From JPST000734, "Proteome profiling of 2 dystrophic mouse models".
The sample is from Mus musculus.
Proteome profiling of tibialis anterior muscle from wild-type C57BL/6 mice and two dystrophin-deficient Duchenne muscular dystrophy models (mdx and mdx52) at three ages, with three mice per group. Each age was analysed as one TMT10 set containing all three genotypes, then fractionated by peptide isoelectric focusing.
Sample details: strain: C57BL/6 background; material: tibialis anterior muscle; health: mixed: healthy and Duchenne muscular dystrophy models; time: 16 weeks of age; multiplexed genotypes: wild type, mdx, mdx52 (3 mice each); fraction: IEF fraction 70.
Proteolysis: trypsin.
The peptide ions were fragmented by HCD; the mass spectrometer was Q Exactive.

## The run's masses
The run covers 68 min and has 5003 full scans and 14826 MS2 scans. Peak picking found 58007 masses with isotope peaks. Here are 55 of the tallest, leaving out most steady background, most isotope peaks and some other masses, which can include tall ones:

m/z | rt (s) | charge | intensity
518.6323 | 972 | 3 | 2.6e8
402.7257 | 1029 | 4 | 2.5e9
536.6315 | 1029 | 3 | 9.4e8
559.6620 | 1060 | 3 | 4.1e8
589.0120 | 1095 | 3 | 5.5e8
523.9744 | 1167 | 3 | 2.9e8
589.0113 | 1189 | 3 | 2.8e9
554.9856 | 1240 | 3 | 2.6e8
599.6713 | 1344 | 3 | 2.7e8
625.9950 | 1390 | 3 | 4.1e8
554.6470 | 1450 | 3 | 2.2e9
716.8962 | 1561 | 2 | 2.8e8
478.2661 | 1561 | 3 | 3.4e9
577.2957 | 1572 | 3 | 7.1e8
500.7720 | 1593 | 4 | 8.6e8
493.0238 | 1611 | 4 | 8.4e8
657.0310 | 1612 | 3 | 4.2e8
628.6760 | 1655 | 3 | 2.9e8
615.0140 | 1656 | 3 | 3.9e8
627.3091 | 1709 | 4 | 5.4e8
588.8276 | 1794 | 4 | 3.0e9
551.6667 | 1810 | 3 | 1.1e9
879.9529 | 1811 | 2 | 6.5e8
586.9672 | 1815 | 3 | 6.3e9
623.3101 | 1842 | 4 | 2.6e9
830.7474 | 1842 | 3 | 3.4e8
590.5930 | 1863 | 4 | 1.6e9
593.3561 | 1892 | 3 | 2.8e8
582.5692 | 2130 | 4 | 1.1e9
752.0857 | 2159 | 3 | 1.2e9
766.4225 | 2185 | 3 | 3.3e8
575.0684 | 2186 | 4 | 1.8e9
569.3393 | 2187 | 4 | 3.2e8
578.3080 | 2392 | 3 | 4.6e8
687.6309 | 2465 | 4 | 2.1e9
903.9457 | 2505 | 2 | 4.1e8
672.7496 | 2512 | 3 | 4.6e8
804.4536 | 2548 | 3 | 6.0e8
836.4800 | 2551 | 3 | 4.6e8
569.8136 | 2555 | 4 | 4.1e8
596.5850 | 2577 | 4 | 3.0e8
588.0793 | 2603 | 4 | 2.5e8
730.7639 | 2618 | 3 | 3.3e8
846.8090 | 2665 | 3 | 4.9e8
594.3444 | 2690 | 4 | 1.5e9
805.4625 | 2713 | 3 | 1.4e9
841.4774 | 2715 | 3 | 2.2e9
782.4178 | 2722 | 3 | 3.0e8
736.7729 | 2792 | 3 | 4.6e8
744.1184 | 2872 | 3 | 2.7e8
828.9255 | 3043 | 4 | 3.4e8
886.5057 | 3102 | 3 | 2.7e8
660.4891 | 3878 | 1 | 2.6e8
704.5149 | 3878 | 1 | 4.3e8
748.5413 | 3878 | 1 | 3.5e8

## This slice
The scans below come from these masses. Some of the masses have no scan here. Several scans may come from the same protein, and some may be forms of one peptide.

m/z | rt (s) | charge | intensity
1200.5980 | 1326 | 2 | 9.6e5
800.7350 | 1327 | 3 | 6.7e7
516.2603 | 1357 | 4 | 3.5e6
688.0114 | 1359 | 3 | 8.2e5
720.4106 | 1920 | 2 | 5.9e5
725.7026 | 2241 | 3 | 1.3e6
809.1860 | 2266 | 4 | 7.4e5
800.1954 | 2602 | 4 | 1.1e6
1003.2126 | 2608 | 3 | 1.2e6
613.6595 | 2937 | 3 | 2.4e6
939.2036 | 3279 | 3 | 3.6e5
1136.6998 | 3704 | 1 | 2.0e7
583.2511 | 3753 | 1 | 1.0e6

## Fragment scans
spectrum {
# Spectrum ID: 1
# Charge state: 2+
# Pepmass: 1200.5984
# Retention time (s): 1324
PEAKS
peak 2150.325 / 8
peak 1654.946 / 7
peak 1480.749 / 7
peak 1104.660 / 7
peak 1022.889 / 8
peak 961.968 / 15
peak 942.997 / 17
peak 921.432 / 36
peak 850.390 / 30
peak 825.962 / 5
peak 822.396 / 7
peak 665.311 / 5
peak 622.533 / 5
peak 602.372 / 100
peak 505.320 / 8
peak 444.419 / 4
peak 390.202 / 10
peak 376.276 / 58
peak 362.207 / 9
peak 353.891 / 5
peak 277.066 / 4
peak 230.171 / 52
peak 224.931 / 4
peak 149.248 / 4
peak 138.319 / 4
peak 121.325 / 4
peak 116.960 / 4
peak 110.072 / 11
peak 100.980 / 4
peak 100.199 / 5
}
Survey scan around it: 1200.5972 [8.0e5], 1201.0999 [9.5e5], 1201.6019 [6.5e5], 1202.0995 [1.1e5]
Peptide candidates:
  (tmt)-C(cam)STSGQAPEQEGSLHPEK(tmt), 90%
What each peak is: imm(H) = 110.072 | whole tag = 230.171 | a1+ = 362.207 | y1+ = 376.276 | b1+ = 390.202 | y2+ = 505.320 | y3+ = 602.372 | b4+ = 665.311 | a6+ = 822.396 | b6+ = 850.390 | b7+ = 921.432

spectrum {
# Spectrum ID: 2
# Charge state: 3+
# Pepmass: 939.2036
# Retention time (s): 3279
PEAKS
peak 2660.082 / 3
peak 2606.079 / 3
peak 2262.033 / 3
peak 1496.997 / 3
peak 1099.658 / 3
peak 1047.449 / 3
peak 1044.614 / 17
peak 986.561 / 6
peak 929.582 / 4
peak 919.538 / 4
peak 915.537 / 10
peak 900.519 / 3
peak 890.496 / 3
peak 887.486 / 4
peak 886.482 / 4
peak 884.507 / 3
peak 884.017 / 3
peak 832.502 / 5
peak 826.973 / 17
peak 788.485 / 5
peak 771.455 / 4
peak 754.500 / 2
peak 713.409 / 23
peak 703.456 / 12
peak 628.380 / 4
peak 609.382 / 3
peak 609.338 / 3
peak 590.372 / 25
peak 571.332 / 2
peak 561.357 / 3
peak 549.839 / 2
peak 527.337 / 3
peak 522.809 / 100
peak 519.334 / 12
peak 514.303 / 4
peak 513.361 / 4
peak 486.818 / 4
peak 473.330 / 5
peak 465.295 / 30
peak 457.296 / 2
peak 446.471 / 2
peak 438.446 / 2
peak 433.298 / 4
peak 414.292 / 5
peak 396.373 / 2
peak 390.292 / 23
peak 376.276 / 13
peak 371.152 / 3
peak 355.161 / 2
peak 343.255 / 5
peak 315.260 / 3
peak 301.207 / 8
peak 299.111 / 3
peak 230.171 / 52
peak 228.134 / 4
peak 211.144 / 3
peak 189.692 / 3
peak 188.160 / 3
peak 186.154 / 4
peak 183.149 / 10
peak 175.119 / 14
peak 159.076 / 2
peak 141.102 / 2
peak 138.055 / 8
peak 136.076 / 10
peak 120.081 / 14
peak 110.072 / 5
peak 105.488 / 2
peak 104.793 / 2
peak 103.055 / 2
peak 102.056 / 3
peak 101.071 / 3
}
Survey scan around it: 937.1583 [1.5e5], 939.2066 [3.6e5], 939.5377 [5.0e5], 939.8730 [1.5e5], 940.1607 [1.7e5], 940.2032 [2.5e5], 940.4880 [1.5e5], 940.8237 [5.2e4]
Peptide candidates:
  (tmt)-LNK(tmt)DDPIGNINLAM(ox)EIAE(me)K(tmt), 90%
What each peak is: imm(E) = 102.056 | int PI-CO = 183.149 | int PI = 211.144 | int NI = 228.134 | whole tag = 230.171 | a1+ = 315.260 | b1+ = 343.255 | y1+ = 376.276 | b2+ = 457.296 | b4++ = 465.295 | y2+ = 519.334 | b5++ = 522.809 | b6++ = 571.332 | y3+ = 590.372 | int PIGNIN = 609.338 | y4+ = 703.456 | b9++ = 713.409 | b11++ = 826.973 | y5+ = 832.502 | y6-CH4SO+ = 915.537 | b4+ = 929.582 | b5+ = 1044.614 | y8-CH4SO+ = 1099.658

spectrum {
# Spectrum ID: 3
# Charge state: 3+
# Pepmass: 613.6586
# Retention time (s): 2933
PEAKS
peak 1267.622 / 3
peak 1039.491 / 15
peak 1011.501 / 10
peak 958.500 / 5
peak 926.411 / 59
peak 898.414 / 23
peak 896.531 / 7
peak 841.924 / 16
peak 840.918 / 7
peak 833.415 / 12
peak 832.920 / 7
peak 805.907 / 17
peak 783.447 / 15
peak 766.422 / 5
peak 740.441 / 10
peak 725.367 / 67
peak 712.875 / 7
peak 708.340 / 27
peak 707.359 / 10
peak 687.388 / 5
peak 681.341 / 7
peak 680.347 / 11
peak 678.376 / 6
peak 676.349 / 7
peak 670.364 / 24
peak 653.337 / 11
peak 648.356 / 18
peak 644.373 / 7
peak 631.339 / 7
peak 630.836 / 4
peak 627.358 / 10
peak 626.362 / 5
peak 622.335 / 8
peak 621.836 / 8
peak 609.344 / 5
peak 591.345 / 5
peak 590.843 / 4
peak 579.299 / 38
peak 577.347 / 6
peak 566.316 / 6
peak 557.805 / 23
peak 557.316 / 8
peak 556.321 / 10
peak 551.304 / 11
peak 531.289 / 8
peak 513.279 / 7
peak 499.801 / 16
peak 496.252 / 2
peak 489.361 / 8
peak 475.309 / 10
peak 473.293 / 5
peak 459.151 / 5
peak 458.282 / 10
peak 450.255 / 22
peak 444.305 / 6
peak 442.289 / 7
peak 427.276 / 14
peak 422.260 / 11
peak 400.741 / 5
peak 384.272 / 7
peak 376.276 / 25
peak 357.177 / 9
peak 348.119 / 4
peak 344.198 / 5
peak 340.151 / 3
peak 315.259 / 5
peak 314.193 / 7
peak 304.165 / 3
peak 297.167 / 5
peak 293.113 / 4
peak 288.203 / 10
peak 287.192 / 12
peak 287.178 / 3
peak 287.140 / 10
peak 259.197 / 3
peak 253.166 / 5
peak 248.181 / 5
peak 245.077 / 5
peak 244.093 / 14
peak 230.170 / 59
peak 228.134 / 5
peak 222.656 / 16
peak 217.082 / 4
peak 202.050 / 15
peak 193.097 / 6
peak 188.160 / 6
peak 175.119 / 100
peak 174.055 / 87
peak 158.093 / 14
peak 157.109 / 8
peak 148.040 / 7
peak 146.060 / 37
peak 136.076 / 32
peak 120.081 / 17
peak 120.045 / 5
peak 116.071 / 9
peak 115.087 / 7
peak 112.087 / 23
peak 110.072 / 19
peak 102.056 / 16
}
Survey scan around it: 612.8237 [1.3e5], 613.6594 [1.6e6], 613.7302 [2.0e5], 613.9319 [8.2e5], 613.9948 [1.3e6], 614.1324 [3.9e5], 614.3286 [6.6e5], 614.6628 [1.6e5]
Peptide candidates:
  (tmt)-GYEEW(diox)LLNEIRR, 90%
What each peak is: imm(E) = 102.056 | imm(R-NH3) = 112.087 | imm(Y) = 136.076 | y1-H2O+ = 157.109 | y1-NH3+ = 158.093 | y1+ = 175.119 | y3++ = 222.656 | whole tag = 230.170 | a1+ = 259.197 | y4++ = 287.178 | b1+ = 287.192 | y2-NH3+ = 314.193 | y5++ = 344.198 | int LNE = 357.177 | y6++ = 400.741 | a2+ = 422.260 | y3-NH3+ = 427.276 | y3+ = 444.305 | b2+ = 450.255 | int NEIR = 513.279 | a3+ = 551.304 | y4-NH3+ = 556.321 | y8-H2O++ = 557.316 | y8-NH3++ = 557.805 | y8++ = 566.316 | b3+ = 579.299 | y9-H2O++ = 621.836 | y9-H2O++ M+1 = 622.335 | y9++ = 630.836 | y5-NH3+ = 670.364 | a4+ = 680.347 | y5+ = 687.388 | b4+ = 708.340 | y6-NH3+ = 783.447 | y7-NH3+ = 896.531 | a5+ = 898.414 | b5+ = 926.411 | a6+ = 1011.501 | b6+ = 1039.491

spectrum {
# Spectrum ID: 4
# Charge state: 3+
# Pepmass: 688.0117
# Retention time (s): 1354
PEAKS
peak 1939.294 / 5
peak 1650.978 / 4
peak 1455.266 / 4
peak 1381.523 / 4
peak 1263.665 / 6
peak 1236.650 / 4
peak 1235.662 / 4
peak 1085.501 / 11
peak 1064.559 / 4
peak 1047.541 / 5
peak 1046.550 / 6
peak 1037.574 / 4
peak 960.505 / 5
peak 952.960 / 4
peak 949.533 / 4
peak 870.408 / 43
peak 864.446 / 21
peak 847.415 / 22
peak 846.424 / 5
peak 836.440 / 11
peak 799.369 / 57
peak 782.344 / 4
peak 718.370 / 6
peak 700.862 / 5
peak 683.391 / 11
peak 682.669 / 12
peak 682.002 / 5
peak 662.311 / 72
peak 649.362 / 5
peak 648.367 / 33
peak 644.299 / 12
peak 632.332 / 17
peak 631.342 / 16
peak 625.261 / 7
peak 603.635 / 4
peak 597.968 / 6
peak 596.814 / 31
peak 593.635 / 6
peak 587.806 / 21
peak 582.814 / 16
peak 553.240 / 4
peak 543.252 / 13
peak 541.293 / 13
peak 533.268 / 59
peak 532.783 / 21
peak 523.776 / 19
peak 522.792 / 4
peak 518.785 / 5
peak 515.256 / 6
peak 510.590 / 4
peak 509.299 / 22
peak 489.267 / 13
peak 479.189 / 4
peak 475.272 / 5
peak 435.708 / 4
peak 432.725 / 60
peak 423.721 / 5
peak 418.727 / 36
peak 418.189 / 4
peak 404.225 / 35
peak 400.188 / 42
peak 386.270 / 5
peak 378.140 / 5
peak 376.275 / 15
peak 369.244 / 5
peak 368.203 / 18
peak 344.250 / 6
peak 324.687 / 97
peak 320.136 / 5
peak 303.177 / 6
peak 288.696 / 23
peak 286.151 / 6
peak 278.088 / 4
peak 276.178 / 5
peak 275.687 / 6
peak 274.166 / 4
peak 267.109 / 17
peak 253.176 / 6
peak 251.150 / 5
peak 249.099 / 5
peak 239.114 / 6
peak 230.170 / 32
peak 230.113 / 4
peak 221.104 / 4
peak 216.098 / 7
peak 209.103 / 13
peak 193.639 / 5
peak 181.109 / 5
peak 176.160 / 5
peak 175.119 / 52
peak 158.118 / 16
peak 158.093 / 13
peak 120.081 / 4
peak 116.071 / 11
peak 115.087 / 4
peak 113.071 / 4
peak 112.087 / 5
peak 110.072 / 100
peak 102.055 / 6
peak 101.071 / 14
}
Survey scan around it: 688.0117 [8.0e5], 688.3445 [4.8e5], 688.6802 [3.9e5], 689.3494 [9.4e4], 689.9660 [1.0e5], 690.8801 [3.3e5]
Peptide candidates:
  (tmt)-RFDSELSQAHEETQR, 99%
What each peak is: imm(Q) = 101.071 | imm(E) = 102.055 | imm(H) = 110.072 | imm(R-NH3) = 112.087 | imm(F) = 120.081 | y1-NH3+ = 158.093 | y1+ = 175.119 | int AH-CO = 181.109 | b1++ = 193.639 | int AH = 209.103 | int SQ = 216.098 | int TQ = 230.113 | whole tag = 230.170 | int HE-CO = 239.114 | int HE-H2O = 249.099 | int HE = 267.109 | y2-NH3+ = 286.151 | y2+ = 303.177 | b3++ = 324.687 | b4++ = 368.203 | b1+ = 386.270 | y6++ = 400.188 | y3+ = 404.225 | b5-H2O++ = 423.721 | b5++ = 432.725 | y7++ = 435.708 | b6++ = 489.267 | y4-H2O+ = 515.256 | b7-H2O++ = 523.776 | b7++ = 532.783 | y4+ = 533.268 | y9++ = 543.252 | b8-H2O++ = 587.806 | b8++ = 596.814 | b3-NH3+ = 631.342 | b9++ = 632.332 | y5-H2O+ = 644.299 | b3+ = 648.367 | y5+ = 662.311 | precursor-H2O+++ = 682.002 | b10++ = 700.862 | b4-NH3+ = 718.370 | y6-NH3+ = 782.344 | y6+ = 799.369 | b5-H2O+ = 846.424 | b5-NH3+ = 847.415 | b5+ = 864.446 | y7+ = 870.408 | b6-NH3+ = 960.505 | b7-H2O+ = 1046.550 | b7-NH3+ = 1047.541 | b7+ = 1064.559 | y9+ = 1085.501 | a9+ = 1235.662 | b9+ = 1263.665

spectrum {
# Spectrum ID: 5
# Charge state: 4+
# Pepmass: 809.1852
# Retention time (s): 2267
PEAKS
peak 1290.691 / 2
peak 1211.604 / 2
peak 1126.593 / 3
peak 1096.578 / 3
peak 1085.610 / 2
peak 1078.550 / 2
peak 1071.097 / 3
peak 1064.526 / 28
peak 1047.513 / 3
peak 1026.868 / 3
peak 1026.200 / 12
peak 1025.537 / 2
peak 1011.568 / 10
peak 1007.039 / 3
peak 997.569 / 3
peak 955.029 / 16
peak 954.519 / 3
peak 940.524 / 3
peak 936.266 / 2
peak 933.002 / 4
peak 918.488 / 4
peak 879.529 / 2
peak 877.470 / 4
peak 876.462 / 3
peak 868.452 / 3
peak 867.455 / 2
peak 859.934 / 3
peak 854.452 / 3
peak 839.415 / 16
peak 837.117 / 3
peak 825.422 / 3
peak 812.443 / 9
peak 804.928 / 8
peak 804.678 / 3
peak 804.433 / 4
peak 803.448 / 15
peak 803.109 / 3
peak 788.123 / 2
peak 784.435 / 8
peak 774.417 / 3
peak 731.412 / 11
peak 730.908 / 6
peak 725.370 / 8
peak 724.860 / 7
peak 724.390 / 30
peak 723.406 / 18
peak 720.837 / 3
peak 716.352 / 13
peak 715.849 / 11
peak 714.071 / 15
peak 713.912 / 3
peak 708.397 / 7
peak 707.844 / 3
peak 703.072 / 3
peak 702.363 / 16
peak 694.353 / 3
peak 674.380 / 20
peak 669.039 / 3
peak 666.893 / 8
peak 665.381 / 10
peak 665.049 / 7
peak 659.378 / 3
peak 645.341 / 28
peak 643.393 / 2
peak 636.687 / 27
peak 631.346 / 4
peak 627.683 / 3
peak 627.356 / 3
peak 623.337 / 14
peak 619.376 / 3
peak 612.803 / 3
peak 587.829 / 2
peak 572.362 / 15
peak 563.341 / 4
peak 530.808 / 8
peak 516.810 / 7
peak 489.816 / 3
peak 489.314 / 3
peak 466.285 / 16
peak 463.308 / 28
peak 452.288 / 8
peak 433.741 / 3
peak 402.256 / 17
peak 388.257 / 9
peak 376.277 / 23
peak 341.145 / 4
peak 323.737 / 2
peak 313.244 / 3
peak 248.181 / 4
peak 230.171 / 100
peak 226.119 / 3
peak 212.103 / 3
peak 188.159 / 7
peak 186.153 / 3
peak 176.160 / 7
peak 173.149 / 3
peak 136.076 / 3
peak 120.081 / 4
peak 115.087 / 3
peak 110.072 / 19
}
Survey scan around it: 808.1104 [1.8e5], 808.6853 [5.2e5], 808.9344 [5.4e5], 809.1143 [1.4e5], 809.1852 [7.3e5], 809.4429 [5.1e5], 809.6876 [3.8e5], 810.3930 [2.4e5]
Peptide candidates:
  (tmt)-K(tmt)SEQENN(deam)NFK(tmt)LFPQDTC(cam)SK(tmt) picked at isotope +2, 75%
  (tmt)-K(tmt)SEQENNN(deam)FK(tmt)LFPQDTC(cam)SK(tmt) picked at isotope +2, 10%
  another sequence or form, 15%
What each peak is for the first candidate: imm(F) = 120.081 | whole tag = 230.171 | int PQD = 341.145 | y1+ = 376.277 | b3++ = 402.256 | y2+ = 463.308 | b4++ = 466.285 | b5++ = 530.808 | b6++ = 587.829 | int NFK(tmt) = 619.376 | y3+ = 623.337 | b10+++ = 636.687 | b7++ = 645.341 | b11+++ = 674.380 | b8++ = 702.363 | b12+++ = 723.406 | y4+ = 724.390 | precursor-NH3++++ = 804.433 | precursor-NH3++++ M+1 = 804.678 | precursor-NH3++++ M+2 = 804.928 | y5+ = 839.415 | b10++ = 954.519 | b10++ M+1 = 955.029 | y7+ = 1064.526 | y8+ = 1211.604

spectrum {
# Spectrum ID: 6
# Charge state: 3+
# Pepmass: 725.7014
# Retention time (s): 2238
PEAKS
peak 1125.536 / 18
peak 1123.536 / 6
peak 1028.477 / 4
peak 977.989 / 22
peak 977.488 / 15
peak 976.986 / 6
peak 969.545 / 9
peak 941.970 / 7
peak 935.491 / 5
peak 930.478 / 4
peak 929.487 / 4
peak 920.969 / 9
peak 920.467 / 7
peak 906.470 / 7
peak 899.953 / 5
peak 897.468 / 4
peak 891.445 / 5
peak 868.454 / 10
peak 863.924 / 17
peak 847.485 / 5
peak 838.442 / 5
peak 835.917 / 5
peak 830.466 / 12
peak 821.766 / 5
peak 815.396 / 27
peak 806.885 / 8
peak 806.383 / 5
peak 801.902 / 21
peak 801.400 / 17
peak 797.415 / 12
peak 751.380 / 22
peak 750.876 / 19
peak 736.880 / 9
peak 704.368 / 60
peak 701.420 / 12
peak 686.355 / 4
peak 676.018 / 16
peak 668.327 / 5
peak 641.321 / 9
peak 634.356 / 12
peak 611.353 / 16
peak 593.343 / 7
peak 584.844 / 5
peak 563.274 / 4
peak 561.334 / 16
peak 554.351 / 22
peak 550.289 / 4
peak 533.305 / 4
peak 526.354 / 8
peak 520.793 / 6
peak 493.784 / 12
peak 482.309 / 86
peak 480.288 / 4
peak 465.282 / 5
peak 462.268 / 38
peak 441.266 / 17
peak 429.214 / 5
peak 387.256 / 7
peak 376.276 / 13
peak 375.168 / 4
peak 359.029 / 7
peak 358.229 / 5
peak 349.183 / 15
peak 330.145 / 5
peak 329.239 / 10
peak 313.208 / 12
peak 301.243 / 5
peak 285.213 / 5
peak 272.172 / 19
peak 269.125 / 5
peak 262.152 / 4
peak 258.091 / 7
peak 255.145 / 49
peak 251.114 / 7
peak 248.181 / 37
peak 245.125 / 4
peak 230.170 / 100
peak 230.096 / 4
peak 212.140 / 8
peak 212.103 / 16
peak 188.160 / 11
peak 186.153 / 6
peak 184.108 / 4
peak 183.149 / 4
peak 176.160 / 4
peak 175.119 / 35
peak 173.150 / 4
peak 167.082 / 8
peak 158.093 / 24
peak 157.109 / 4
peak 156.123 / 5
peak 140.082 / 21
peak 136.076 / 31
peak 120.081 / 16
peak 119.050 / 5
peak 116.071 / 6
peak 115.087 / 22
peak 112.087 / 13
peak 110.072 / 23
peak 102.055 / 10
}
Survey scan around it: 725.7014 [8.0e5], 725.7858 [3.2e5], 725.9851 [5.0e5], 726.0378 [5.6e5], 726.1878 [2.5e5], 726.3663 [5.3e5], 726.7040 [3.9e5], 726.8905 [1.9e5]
Peptide candidates:
  (tmt)-M(ox)QLFERPC(cam)AGEEPLPR, 99%
What each peak is: imm(E) = 102.055 | imm(R-NH3) = 112.087 | imm(F) = 120.081 | y1-H2O+ = 157.109 | y1-NH3+ = 158.093 | y1+ = 175.119 | whole tag = 230.170 | y2-NH3+ = 255.145 | y2+ = 272.172 | b2-CH4SO+ = 441.266 | y4-NH3+ = 465.282 | y4+ = 482.309 | b3-CH4SO+ = 554.351 | y10++ = 563.274 | y5-H2O+ = 593.343 | y5+ = 611.353 | y11++ = 641.321 | b4-CH4SO+ = 701.420 | precursor-CH4SO+++ = 704.368 | y7+ = 797.415 | b5-CH4SO+ = 830.466 | y14++ = 835.917 | y8+ = 868.454 | y15-NH3++ = 891.445 | y15++ = 899.953 | y9+ = 1028.477 | y10+ = 1125.536

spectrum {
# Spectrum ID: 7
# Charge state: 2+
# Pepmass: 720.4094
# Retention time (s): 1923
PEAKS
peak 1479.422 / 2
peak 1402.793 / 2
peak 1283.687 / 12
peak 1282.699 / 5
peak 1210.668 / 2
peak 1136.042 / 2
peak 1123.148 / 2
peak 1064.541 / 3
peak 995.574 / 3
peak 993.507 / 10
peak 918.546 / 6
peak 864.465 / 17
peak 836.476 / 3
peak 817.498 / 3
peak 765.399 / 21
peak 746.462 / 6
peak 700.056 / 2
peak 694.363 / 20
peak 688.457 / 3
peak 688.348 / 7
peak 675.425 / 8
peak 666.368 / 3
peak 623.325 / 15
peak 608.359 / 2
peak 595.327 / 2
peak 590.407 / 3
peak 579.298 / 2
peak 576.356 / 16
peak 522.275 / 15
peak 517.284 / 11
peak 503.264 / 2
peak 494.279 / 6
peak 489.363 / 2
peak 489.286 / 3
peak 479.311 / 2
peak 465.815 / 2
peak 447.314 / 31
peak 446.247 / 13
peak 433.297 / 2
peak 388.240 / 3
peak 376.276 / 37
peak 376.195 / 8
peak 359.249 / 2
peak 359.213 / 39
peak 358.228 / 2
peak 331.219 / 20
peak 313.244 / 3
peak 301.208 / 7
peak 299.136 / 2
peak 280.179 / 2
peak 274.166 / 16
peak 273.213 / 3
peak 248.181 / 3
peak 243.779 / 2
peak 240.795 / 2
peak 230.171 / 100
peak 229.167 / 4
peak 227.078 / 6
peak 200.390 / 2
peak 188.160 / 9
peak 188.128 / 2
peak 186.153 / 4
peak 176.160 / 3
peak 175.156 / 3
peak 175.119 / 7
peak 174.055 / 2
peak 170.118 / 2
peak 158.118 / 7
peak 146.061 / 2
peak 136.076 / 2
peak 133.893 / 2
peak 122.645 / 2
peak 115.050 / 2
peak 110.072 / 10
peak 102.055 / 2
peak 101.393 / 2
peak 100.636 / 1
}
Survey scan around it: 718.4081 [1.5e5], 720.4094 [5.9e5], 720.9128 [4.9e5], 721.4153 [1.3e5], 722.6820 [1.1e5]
Peptide candidates:
  (tmt)-EYTAAVEAK(tmt), 99%
What each peak is: imm(E) = 102.055 | imm(Y) = 136.076 | whole tag = 230.171 | a1+ = 331.219 | b1+ = 359.213 | y1-NH3+ = 359.249 | y1+ = 376.276 | y2+ = 447.314 | a2+ = 494.279 | b2+ = 522.275 | y3+ = 576.356 | a3+ = 595.327 | b3+ = 623.325 | a4+ = 666.368 | y4+ = 675.425 | b4+ = 694.363 | y5+ = 746.462 | b5+ = 765.399 | y6+ = 817.498 | a6+ = 836.476 | b6+ = 864.465 | y7+ = 918.546 | b7+ = 993.507 | b8+ = 1064.541

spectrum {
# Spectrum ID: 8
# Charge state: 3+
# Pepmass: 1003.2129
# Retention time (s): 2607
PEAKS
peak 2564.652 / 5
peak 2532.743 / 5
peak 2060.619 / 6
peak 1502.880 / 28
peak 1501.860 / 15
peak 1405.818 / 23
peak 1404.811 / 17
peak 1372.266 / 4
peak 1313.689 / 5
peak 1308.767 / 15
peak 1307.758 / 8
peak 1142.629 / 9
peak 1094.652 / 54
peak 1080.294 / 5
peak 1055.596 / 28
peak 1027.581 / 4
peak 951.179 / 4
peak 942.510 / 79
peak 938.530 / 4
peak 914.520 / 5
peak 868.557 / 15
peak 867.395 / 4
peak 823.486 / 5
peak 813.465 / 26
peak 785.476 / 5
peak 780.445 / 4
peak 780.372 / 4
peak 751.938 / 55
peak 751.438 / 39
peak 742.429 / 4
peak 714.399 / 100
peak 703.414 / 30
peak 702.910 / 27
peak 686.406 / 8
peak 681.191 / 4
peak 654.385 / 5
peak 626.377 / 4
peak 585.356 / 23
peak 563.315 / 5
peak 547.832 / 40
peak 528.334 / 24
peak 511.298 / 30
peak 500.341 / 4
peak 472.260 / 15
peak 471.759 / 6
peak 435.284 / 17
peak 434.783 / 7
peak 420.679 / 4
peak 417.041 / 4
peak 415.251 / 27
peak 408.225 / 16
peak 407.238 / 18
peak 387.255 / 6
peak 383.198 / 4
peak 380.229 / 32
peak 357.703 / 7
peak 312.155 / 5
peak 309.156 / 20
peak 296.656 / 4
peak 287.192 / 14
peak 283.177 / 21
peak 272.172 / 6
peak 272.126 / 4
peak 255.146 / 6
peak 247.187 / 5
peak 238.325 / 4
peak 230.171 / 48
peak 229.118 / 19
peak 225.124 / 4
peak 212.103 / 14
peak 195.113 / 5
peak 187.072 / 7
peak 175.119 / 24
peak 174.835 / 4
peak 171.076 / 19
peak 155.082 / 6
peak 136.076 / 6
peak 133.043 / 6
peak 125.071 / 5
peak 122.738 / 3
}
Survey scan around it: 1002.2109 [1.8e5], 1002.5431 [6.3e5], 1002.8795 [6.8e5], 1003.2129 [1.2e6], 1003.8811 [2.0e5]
Peptide candidates:
  (tmt)-GQIGEVELSTC(cam)TPPGGVPEK(tmt)PAAPR picked at isotope +2, 99%
What each peak is: imm(C(cam)) = 133.043 | int PG = 155.082 | y1+ = 175.119 | int GE = 187.072 | int PP = 195.113 | int PGG = 212.103 | int EV = 229.118 | whole tag = 230.171 | y2-NH3+ = 255.146 | y2+ = 272.172 | b1+ = 287.192 | int PPGG = 309.156 | a2+ = 387.255 | int PPGGV = 408.225 | b2+ = 415.251 | y6++ = 434.783 | y6++ M+1 = 435.284 | a3+ = 500.341 | y5+ = 511.298 | b3+ = 528.334 | y8++ = 547.832 | b4+ = 585.356 | y11++ = 654.385 | a5+ = 686.406 | y12++ = 702.910 | y12++ M+1 = 703.414 | b5+ = 714.399 | y13-H2O++ = 742.429 | y13++ = 751.438 | y13++ M+1 = 751.938 | a6+ = 785.476 | b6+ = 813.465 | int PEK(tmt)PAA = 823.486 | y6+ = 868.557 | a7+ = 914.520 | b7+ = 942.510 | b8+ = 1055.596 | y8+ = 1094.652 | b9+ = 1142.629 | y11+ = 1307.758 | y11+ M+1 = 1308.767 | y12+ = 1404.811 | y12+ M+1 = 1405.818 | y13+ = 1501.860

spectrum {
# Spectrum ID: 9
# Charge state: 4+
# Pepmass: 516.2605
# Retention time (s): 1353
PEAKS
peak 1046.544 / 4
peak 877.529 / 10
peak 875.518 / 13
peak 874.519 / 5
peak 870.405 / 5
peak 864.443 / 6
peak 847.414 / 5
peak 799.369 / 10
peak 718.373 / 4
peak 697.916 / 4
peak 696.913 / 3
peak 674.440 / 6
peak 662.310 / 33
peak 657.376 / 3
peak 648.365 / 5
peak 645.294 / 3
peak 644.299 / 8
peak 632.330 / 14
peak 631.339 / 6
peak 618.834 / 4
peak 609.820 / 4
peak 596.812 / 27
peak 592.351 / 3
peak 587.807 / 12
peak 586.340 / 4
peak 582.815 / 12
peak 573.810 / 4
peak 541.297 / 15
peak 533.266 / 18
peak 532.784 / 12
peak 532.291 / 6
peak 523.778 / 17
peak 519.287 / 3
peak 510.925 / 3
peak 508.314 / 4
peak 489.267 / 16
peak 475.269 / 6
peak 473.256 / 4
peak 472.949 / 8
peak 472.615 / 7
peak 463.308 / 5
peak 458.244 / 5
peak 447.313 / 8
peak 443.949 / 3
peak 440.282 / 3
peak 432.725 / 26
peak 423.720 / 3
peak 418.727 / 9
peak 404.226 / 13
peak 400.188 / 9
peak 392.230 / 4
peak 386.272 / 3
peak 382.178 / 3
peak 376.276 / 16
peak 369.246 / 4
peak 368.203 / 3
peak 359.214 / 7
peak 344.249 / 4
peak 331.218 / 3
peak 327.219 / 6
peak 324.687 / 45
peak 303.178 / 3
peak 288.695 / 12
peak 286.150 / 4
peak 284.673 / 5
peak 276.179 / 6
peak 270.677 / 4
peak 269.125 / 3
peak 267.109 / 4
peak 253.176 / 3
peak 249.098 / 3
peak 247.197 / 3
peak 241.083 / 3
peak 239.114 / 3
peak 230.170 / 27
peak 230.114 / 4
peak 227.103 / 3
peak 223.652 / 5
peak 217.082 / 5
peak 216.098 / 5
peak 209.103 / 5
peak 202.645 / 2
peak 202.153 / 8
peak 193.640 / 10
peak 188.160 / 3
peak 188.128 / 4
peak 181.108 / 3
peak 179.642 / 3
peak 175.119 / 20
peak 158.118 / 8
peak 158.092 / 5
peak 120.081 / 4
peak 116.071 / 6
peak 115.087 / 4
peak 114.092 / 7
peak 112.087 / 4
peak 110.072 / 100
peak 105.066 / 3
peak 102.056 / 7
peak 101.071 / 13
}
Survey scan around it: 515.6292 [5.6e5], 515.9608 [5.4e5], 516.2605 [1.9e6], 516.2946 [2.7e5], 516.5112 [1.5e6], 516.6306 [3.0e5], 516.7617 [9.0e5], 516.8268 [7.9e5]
The same neutral mass as scan 4, in a different charge state and at about the same time. Shared peaks include that scan's y1+, y2+, y3+, y4+, y5+, y6+, y6++ and y7+.
Peptide candidates:
  (tmt)-RFDSELSQAHEETQR, 99%
What each peak is: imm(Q) = 101.071 | imm(E) = 102.056 | imm(H) = 110.072 | imm(R-NH3) = 112.087 | imm(F) = 120.081 | y1-NH3+ = 158.092 | y1+ = 175.119 | int AH-CO = 181.108 | b1++ = 193.640 | int AH = 209.103 | int SQ = 216.098 | int SE = 217.082 | int TQ = 230.114 | whole tag = 230.170 | int HE-CO = 239.114 | int HE-H2O = 249.098 | int HE = 267.109 | y2-NH3+ = 286.150 | y2+ = 303.178 | b3++ = 324.687 | b4++ = 368.203 | b1+ = 386.272 | y6++ = 400.188 | y3+ = 404.226 | b5-H2O++ = 423.720 | b5++ = 432.725 | b6++ = 489.267 | b7-H2O++ = 523.778 | b7++ = 532.784 | y4+ = 533.266 | b8-H2O++ = 587.807 | b8++ = 596.812 | b3-NH3+ = 631.339 | b9++ = 632.330 | y5-H2O+ = 644.299 | b3+ = 648.365 | y5+ = 662.310 | b4-NH3+ = 718.373 | y6+ = 799.369 | b5-NH3+ = 847.414 | b5+ = 864.443 | y7+ = 870.405 | b7-H2O+ = 1046.544

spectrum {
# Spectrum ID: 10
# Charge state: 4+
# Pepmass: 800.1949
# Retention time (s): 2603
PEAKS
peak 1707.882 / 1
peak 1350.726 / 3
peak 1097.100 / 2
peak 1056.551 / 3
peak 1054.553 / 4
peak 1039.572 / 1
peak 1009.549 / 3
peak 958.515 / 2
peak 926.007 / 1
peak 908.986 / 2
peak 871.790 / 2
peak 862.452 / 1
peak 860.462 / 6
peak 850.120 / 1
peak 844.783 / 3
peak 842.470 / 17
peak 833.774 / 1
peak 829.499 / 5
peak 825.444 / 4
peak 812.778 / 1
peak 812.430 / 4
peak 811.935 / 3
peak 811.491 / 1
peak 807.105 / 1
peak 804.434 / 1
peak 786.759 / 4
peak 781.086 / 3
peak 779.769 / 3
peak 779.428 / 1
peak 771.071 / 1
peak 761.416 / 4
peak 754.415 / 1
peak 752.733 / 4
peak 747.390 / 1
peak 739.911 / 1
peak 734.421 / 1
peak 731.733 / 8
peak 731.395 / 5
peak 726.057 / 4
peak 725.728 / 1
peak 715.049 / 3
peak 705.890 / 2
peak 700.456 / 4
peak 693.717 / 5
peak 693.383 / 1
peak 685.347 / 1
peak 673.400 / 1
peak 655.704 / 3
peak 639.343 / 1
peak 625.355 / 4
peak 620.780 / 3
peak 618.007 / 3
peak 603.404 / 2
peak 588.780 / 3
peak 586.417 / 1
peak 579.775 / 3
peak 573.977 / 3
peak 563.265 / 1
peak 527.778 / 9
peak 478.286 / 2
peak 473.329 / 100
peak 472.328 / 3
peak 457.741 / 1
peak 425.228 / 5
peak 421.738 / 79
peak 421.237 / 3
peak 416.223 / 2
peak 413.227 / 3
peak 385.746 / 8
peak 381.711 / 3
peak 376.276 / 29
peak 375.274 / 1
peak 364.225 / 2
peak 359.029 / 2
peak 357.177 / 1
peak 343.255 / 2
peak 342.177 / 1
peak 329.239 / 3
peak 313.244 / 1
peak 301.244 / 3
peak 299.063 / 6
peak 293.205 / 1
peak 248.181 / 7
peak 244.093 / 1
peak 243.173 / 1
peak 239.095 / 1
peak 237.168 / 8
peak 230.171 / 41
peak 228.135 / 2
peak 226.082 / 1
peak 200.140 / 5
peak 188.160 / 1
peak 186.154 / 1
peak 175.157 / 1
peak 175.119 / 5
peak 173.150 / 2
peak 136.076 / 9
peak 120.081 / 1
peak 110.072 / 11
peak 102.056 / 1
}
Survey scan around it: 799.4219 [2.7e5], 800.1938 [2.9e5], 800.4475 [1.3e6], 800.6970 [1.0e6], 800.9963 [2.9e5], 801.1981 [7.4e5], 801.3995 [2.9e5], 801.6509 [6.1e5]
Peptide candidates:
  (tmt)-VRQNDPDM(ox)K(tmt)ELNLNNIENIPK(tmt), 99%
What each peak is: imm(E) = 102.056 | int LN-CO = 200.140 | int EN-H2O = 226.082 | int LN = 228.135 | whole tag = 230.171 | y2++ = 237.168 | b2++ = 243.173 | int EN = 244.093 | a1+ = 301.244 | b1+ = 329.239 | int NLN = 342.177 | int ELN = 357.177 | b4++ = 364.225 | y1+ = 376.276 | b5-NH3++ = 413.227 | b5++ = 421.738 | y2+ = 473.329 | b7++ = 527.778 | y3+ = 586.417 | y4+ = 700.456 | b15+++ = 752.733 | y5-H2O+ = 811.491 | b5-NH3+ = 825.444 | y5+ = 829.499 | b5+ = 842.470 | b7+ = 1054.553

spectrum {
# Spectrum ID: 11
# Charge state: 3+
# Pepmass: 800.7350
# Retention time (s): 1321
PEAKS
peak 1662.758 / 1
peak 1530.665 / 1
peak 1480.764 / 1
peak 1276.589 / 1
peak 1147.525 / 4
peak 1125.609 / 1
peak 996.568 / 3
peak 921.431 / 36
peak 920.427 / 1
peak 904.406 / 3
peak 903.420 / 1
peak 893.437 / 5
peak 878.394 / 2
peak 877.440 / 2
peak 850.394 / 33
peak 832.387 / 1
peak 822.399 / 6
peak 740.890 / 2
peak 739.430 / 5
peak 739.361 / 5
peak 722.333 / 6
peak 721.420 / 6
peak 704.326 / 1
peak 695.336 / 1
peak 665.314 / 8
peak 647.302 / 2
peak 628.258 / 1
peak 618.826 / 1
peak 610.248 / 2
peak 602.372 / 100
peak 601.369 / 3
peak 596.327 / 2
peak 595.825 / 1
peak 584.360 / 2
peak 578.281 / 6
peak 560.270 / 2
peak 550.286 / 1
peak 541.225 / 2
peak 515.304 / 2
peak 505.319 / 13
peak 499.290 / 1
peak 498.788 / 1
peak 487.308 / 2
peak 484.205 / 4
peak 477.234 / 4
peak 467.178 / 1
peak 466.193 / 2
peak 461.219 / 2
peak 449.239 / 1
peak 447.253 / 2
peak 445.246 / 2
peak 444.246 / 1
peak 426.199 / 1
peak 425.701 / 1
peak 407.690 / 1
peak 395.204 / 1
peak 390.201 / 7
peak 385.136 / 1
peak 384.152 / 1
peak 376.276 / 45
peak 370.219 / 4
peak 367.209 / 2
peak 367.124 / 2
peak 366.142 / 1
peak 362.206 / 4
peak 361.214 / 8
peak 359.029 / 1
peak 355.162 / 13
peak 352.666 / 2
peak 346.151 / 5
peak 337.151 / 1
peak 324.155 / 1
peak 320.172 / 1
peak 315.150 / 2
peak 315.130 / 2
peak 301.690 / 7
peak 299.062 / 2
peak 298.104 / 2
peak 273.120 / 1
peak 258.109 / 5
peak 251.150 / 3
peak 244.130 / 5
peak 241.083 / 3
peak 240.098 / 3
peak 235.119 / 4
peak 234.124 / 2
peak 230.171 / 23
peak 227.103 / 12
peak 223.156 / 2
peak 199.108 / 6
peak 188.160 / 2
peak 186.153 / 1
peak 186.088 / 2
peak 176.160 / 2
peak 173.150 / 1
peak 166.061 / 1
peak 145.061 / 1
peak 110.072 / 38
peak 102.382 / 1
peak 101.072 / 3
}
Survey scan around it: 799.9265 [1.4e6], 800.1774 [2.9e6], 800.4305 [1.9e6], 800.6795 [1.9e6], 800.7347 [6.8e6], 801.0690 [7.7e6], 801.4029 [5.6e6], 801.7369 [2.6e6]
Same neutral mass as scan 1, in a different charge state and at about the same time. Recurring here: scan 1's b1+, b4+, b6+, b7+, y1+, y2+ and y3+.
Peptide candidates:
  (tmt)-C(cam)STSGQAPEQEGSLHPEK(tmt), 99%
What each peak is: imm(Q) = 101.072 | imm(H) = 110.072 | int SG = 145.061 | int GQ = 186.088 | int PE-CO = 199.108 | int LH-CO = 223.156 | int PE = 227.103 | whole tag = 230.171 | int HP = 235.119 | int EQ-H2O = 240.098 | int LH = 251.150 | int EQ = 258.109 | int SGQ = 273.120 | y3++ = 301.690 | int QEG = 315.130 | int PEQ-H2O = 337.151 | int PEQ = 355.162 | y4-H2O++ = 361.214 | a1+ = 362.206 | y4++ = 370.219 | y1+ = 376.276 | b1+ = 390.201 | int GSLH = 395.204 | int QAPE = 426.199 | a2+ = 449.239 | b2+ = 477.234 | int PEQE = 484.205 | y2-H2O+ = 487.308 | y7++ = 498.788 | y7++ M+1 = 499.290 | y2+ = 505.319 | int PEQEG = 541.225 | a3+ = 550.286 | b3-H2O+ = 560.270 | b3+ = 578.281 | y3-H2O+ = 584.360 | y3+ = 602.372 | y9-NH3++ = 618.826 | int PEQEGS = 628.258 | b4-H2O+ = 647.302 | b4+ = 665.314 | b5-H2O+ = 704.326 | y4-H2O+ = 721.420 | b5+ = 722.333 | y4+ = 739.430 | a6+ = 822.399 | b6-H2O+ = 832.387 | b6+ = 850.394 | a7+ = 893.437 | b7-H2O+ = 903.420 | b7-NH3+ = 904.406 | b7+ = 921.431 | y7+ = 996.568 | y8+ = 1125.609 | b9+ = 1147.525 | b13-H2O+ = 1530.665

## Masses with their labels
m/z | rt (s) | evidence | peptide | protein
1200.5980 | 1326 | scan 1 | (tmt)-C(cam)STSGQAPEQEGSLHPEK(tmt) | Txlnb
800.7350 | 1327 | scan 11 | (tmt)-C(cam)STSGQAPEQEGSLHPEK(tmt) | Txlnb
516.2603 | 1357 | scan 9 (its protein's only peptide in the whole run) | (tmt)-RFDSELSQAHEETQR | Myo18a (rests on one peptide)
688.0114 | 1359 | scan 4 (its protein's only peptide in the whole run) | (tmt)-RFDSELSQAHEETQR | Myo18a (rests on one peptide)
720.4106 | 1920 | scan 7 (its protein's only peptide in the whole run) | (tmt)-EYTAAVEAK(tmt) | Phb2 (rests on one peptide)
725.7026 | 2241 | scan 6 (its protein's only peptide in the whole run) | (tmt)-M(ox)QLFERPC(cam)AGEEPLPR | Faap100 (rests on one peptide)
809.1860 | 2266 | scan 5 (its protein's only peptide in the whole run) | (tmt)-K(tmt)SEQENN(deam)NFK(tmt)LFPQDTC(cam)SK(tmt) picked at isotope +2 (uncertain) | Map4 (rests on one peptide)
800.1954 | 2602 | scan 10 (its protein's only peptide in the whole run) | (tmt)-VRQNDPDM(ox)K(tmt)ELNLNNIENIPK(tmt) | Lmod3 (rests on one peptide)
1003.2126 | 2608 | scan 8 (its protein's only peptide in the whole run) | (tmt)-GQIGEVELSTC(cam)TPPGGVPEK(tmt)PAAPR picked at isotope +2 | Faap100 (rests on one peptide)
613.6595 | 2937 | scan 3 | (tmt)-GYEEW(diox)LLNEIRR | Actn2 (or a close relative)
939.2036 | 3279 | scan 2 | (tmt)-LNK(tmt)DDPIGNINLAM(ox)EIAE(me)K(tmt) | Actn2
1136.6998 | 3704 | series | probably an ethoxylated polymer, in a series with steps of C2H4O | -
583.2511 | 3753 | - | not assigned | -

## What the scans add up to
- Scans 2 and 3: 2 peptides of Alpha-actinin-2 (Actn2, Q9JI91). These scans cover residues 203-221 and 384-395 of its 894 residues. 1 of the peptides could also come from a close relative.
- Scans 6 and 8: 2 peptides of Fanconi anemia core complex-associated protein 100 (Faap100, A2ACJ2). These scans cover residues 150-190 of its 879 residues.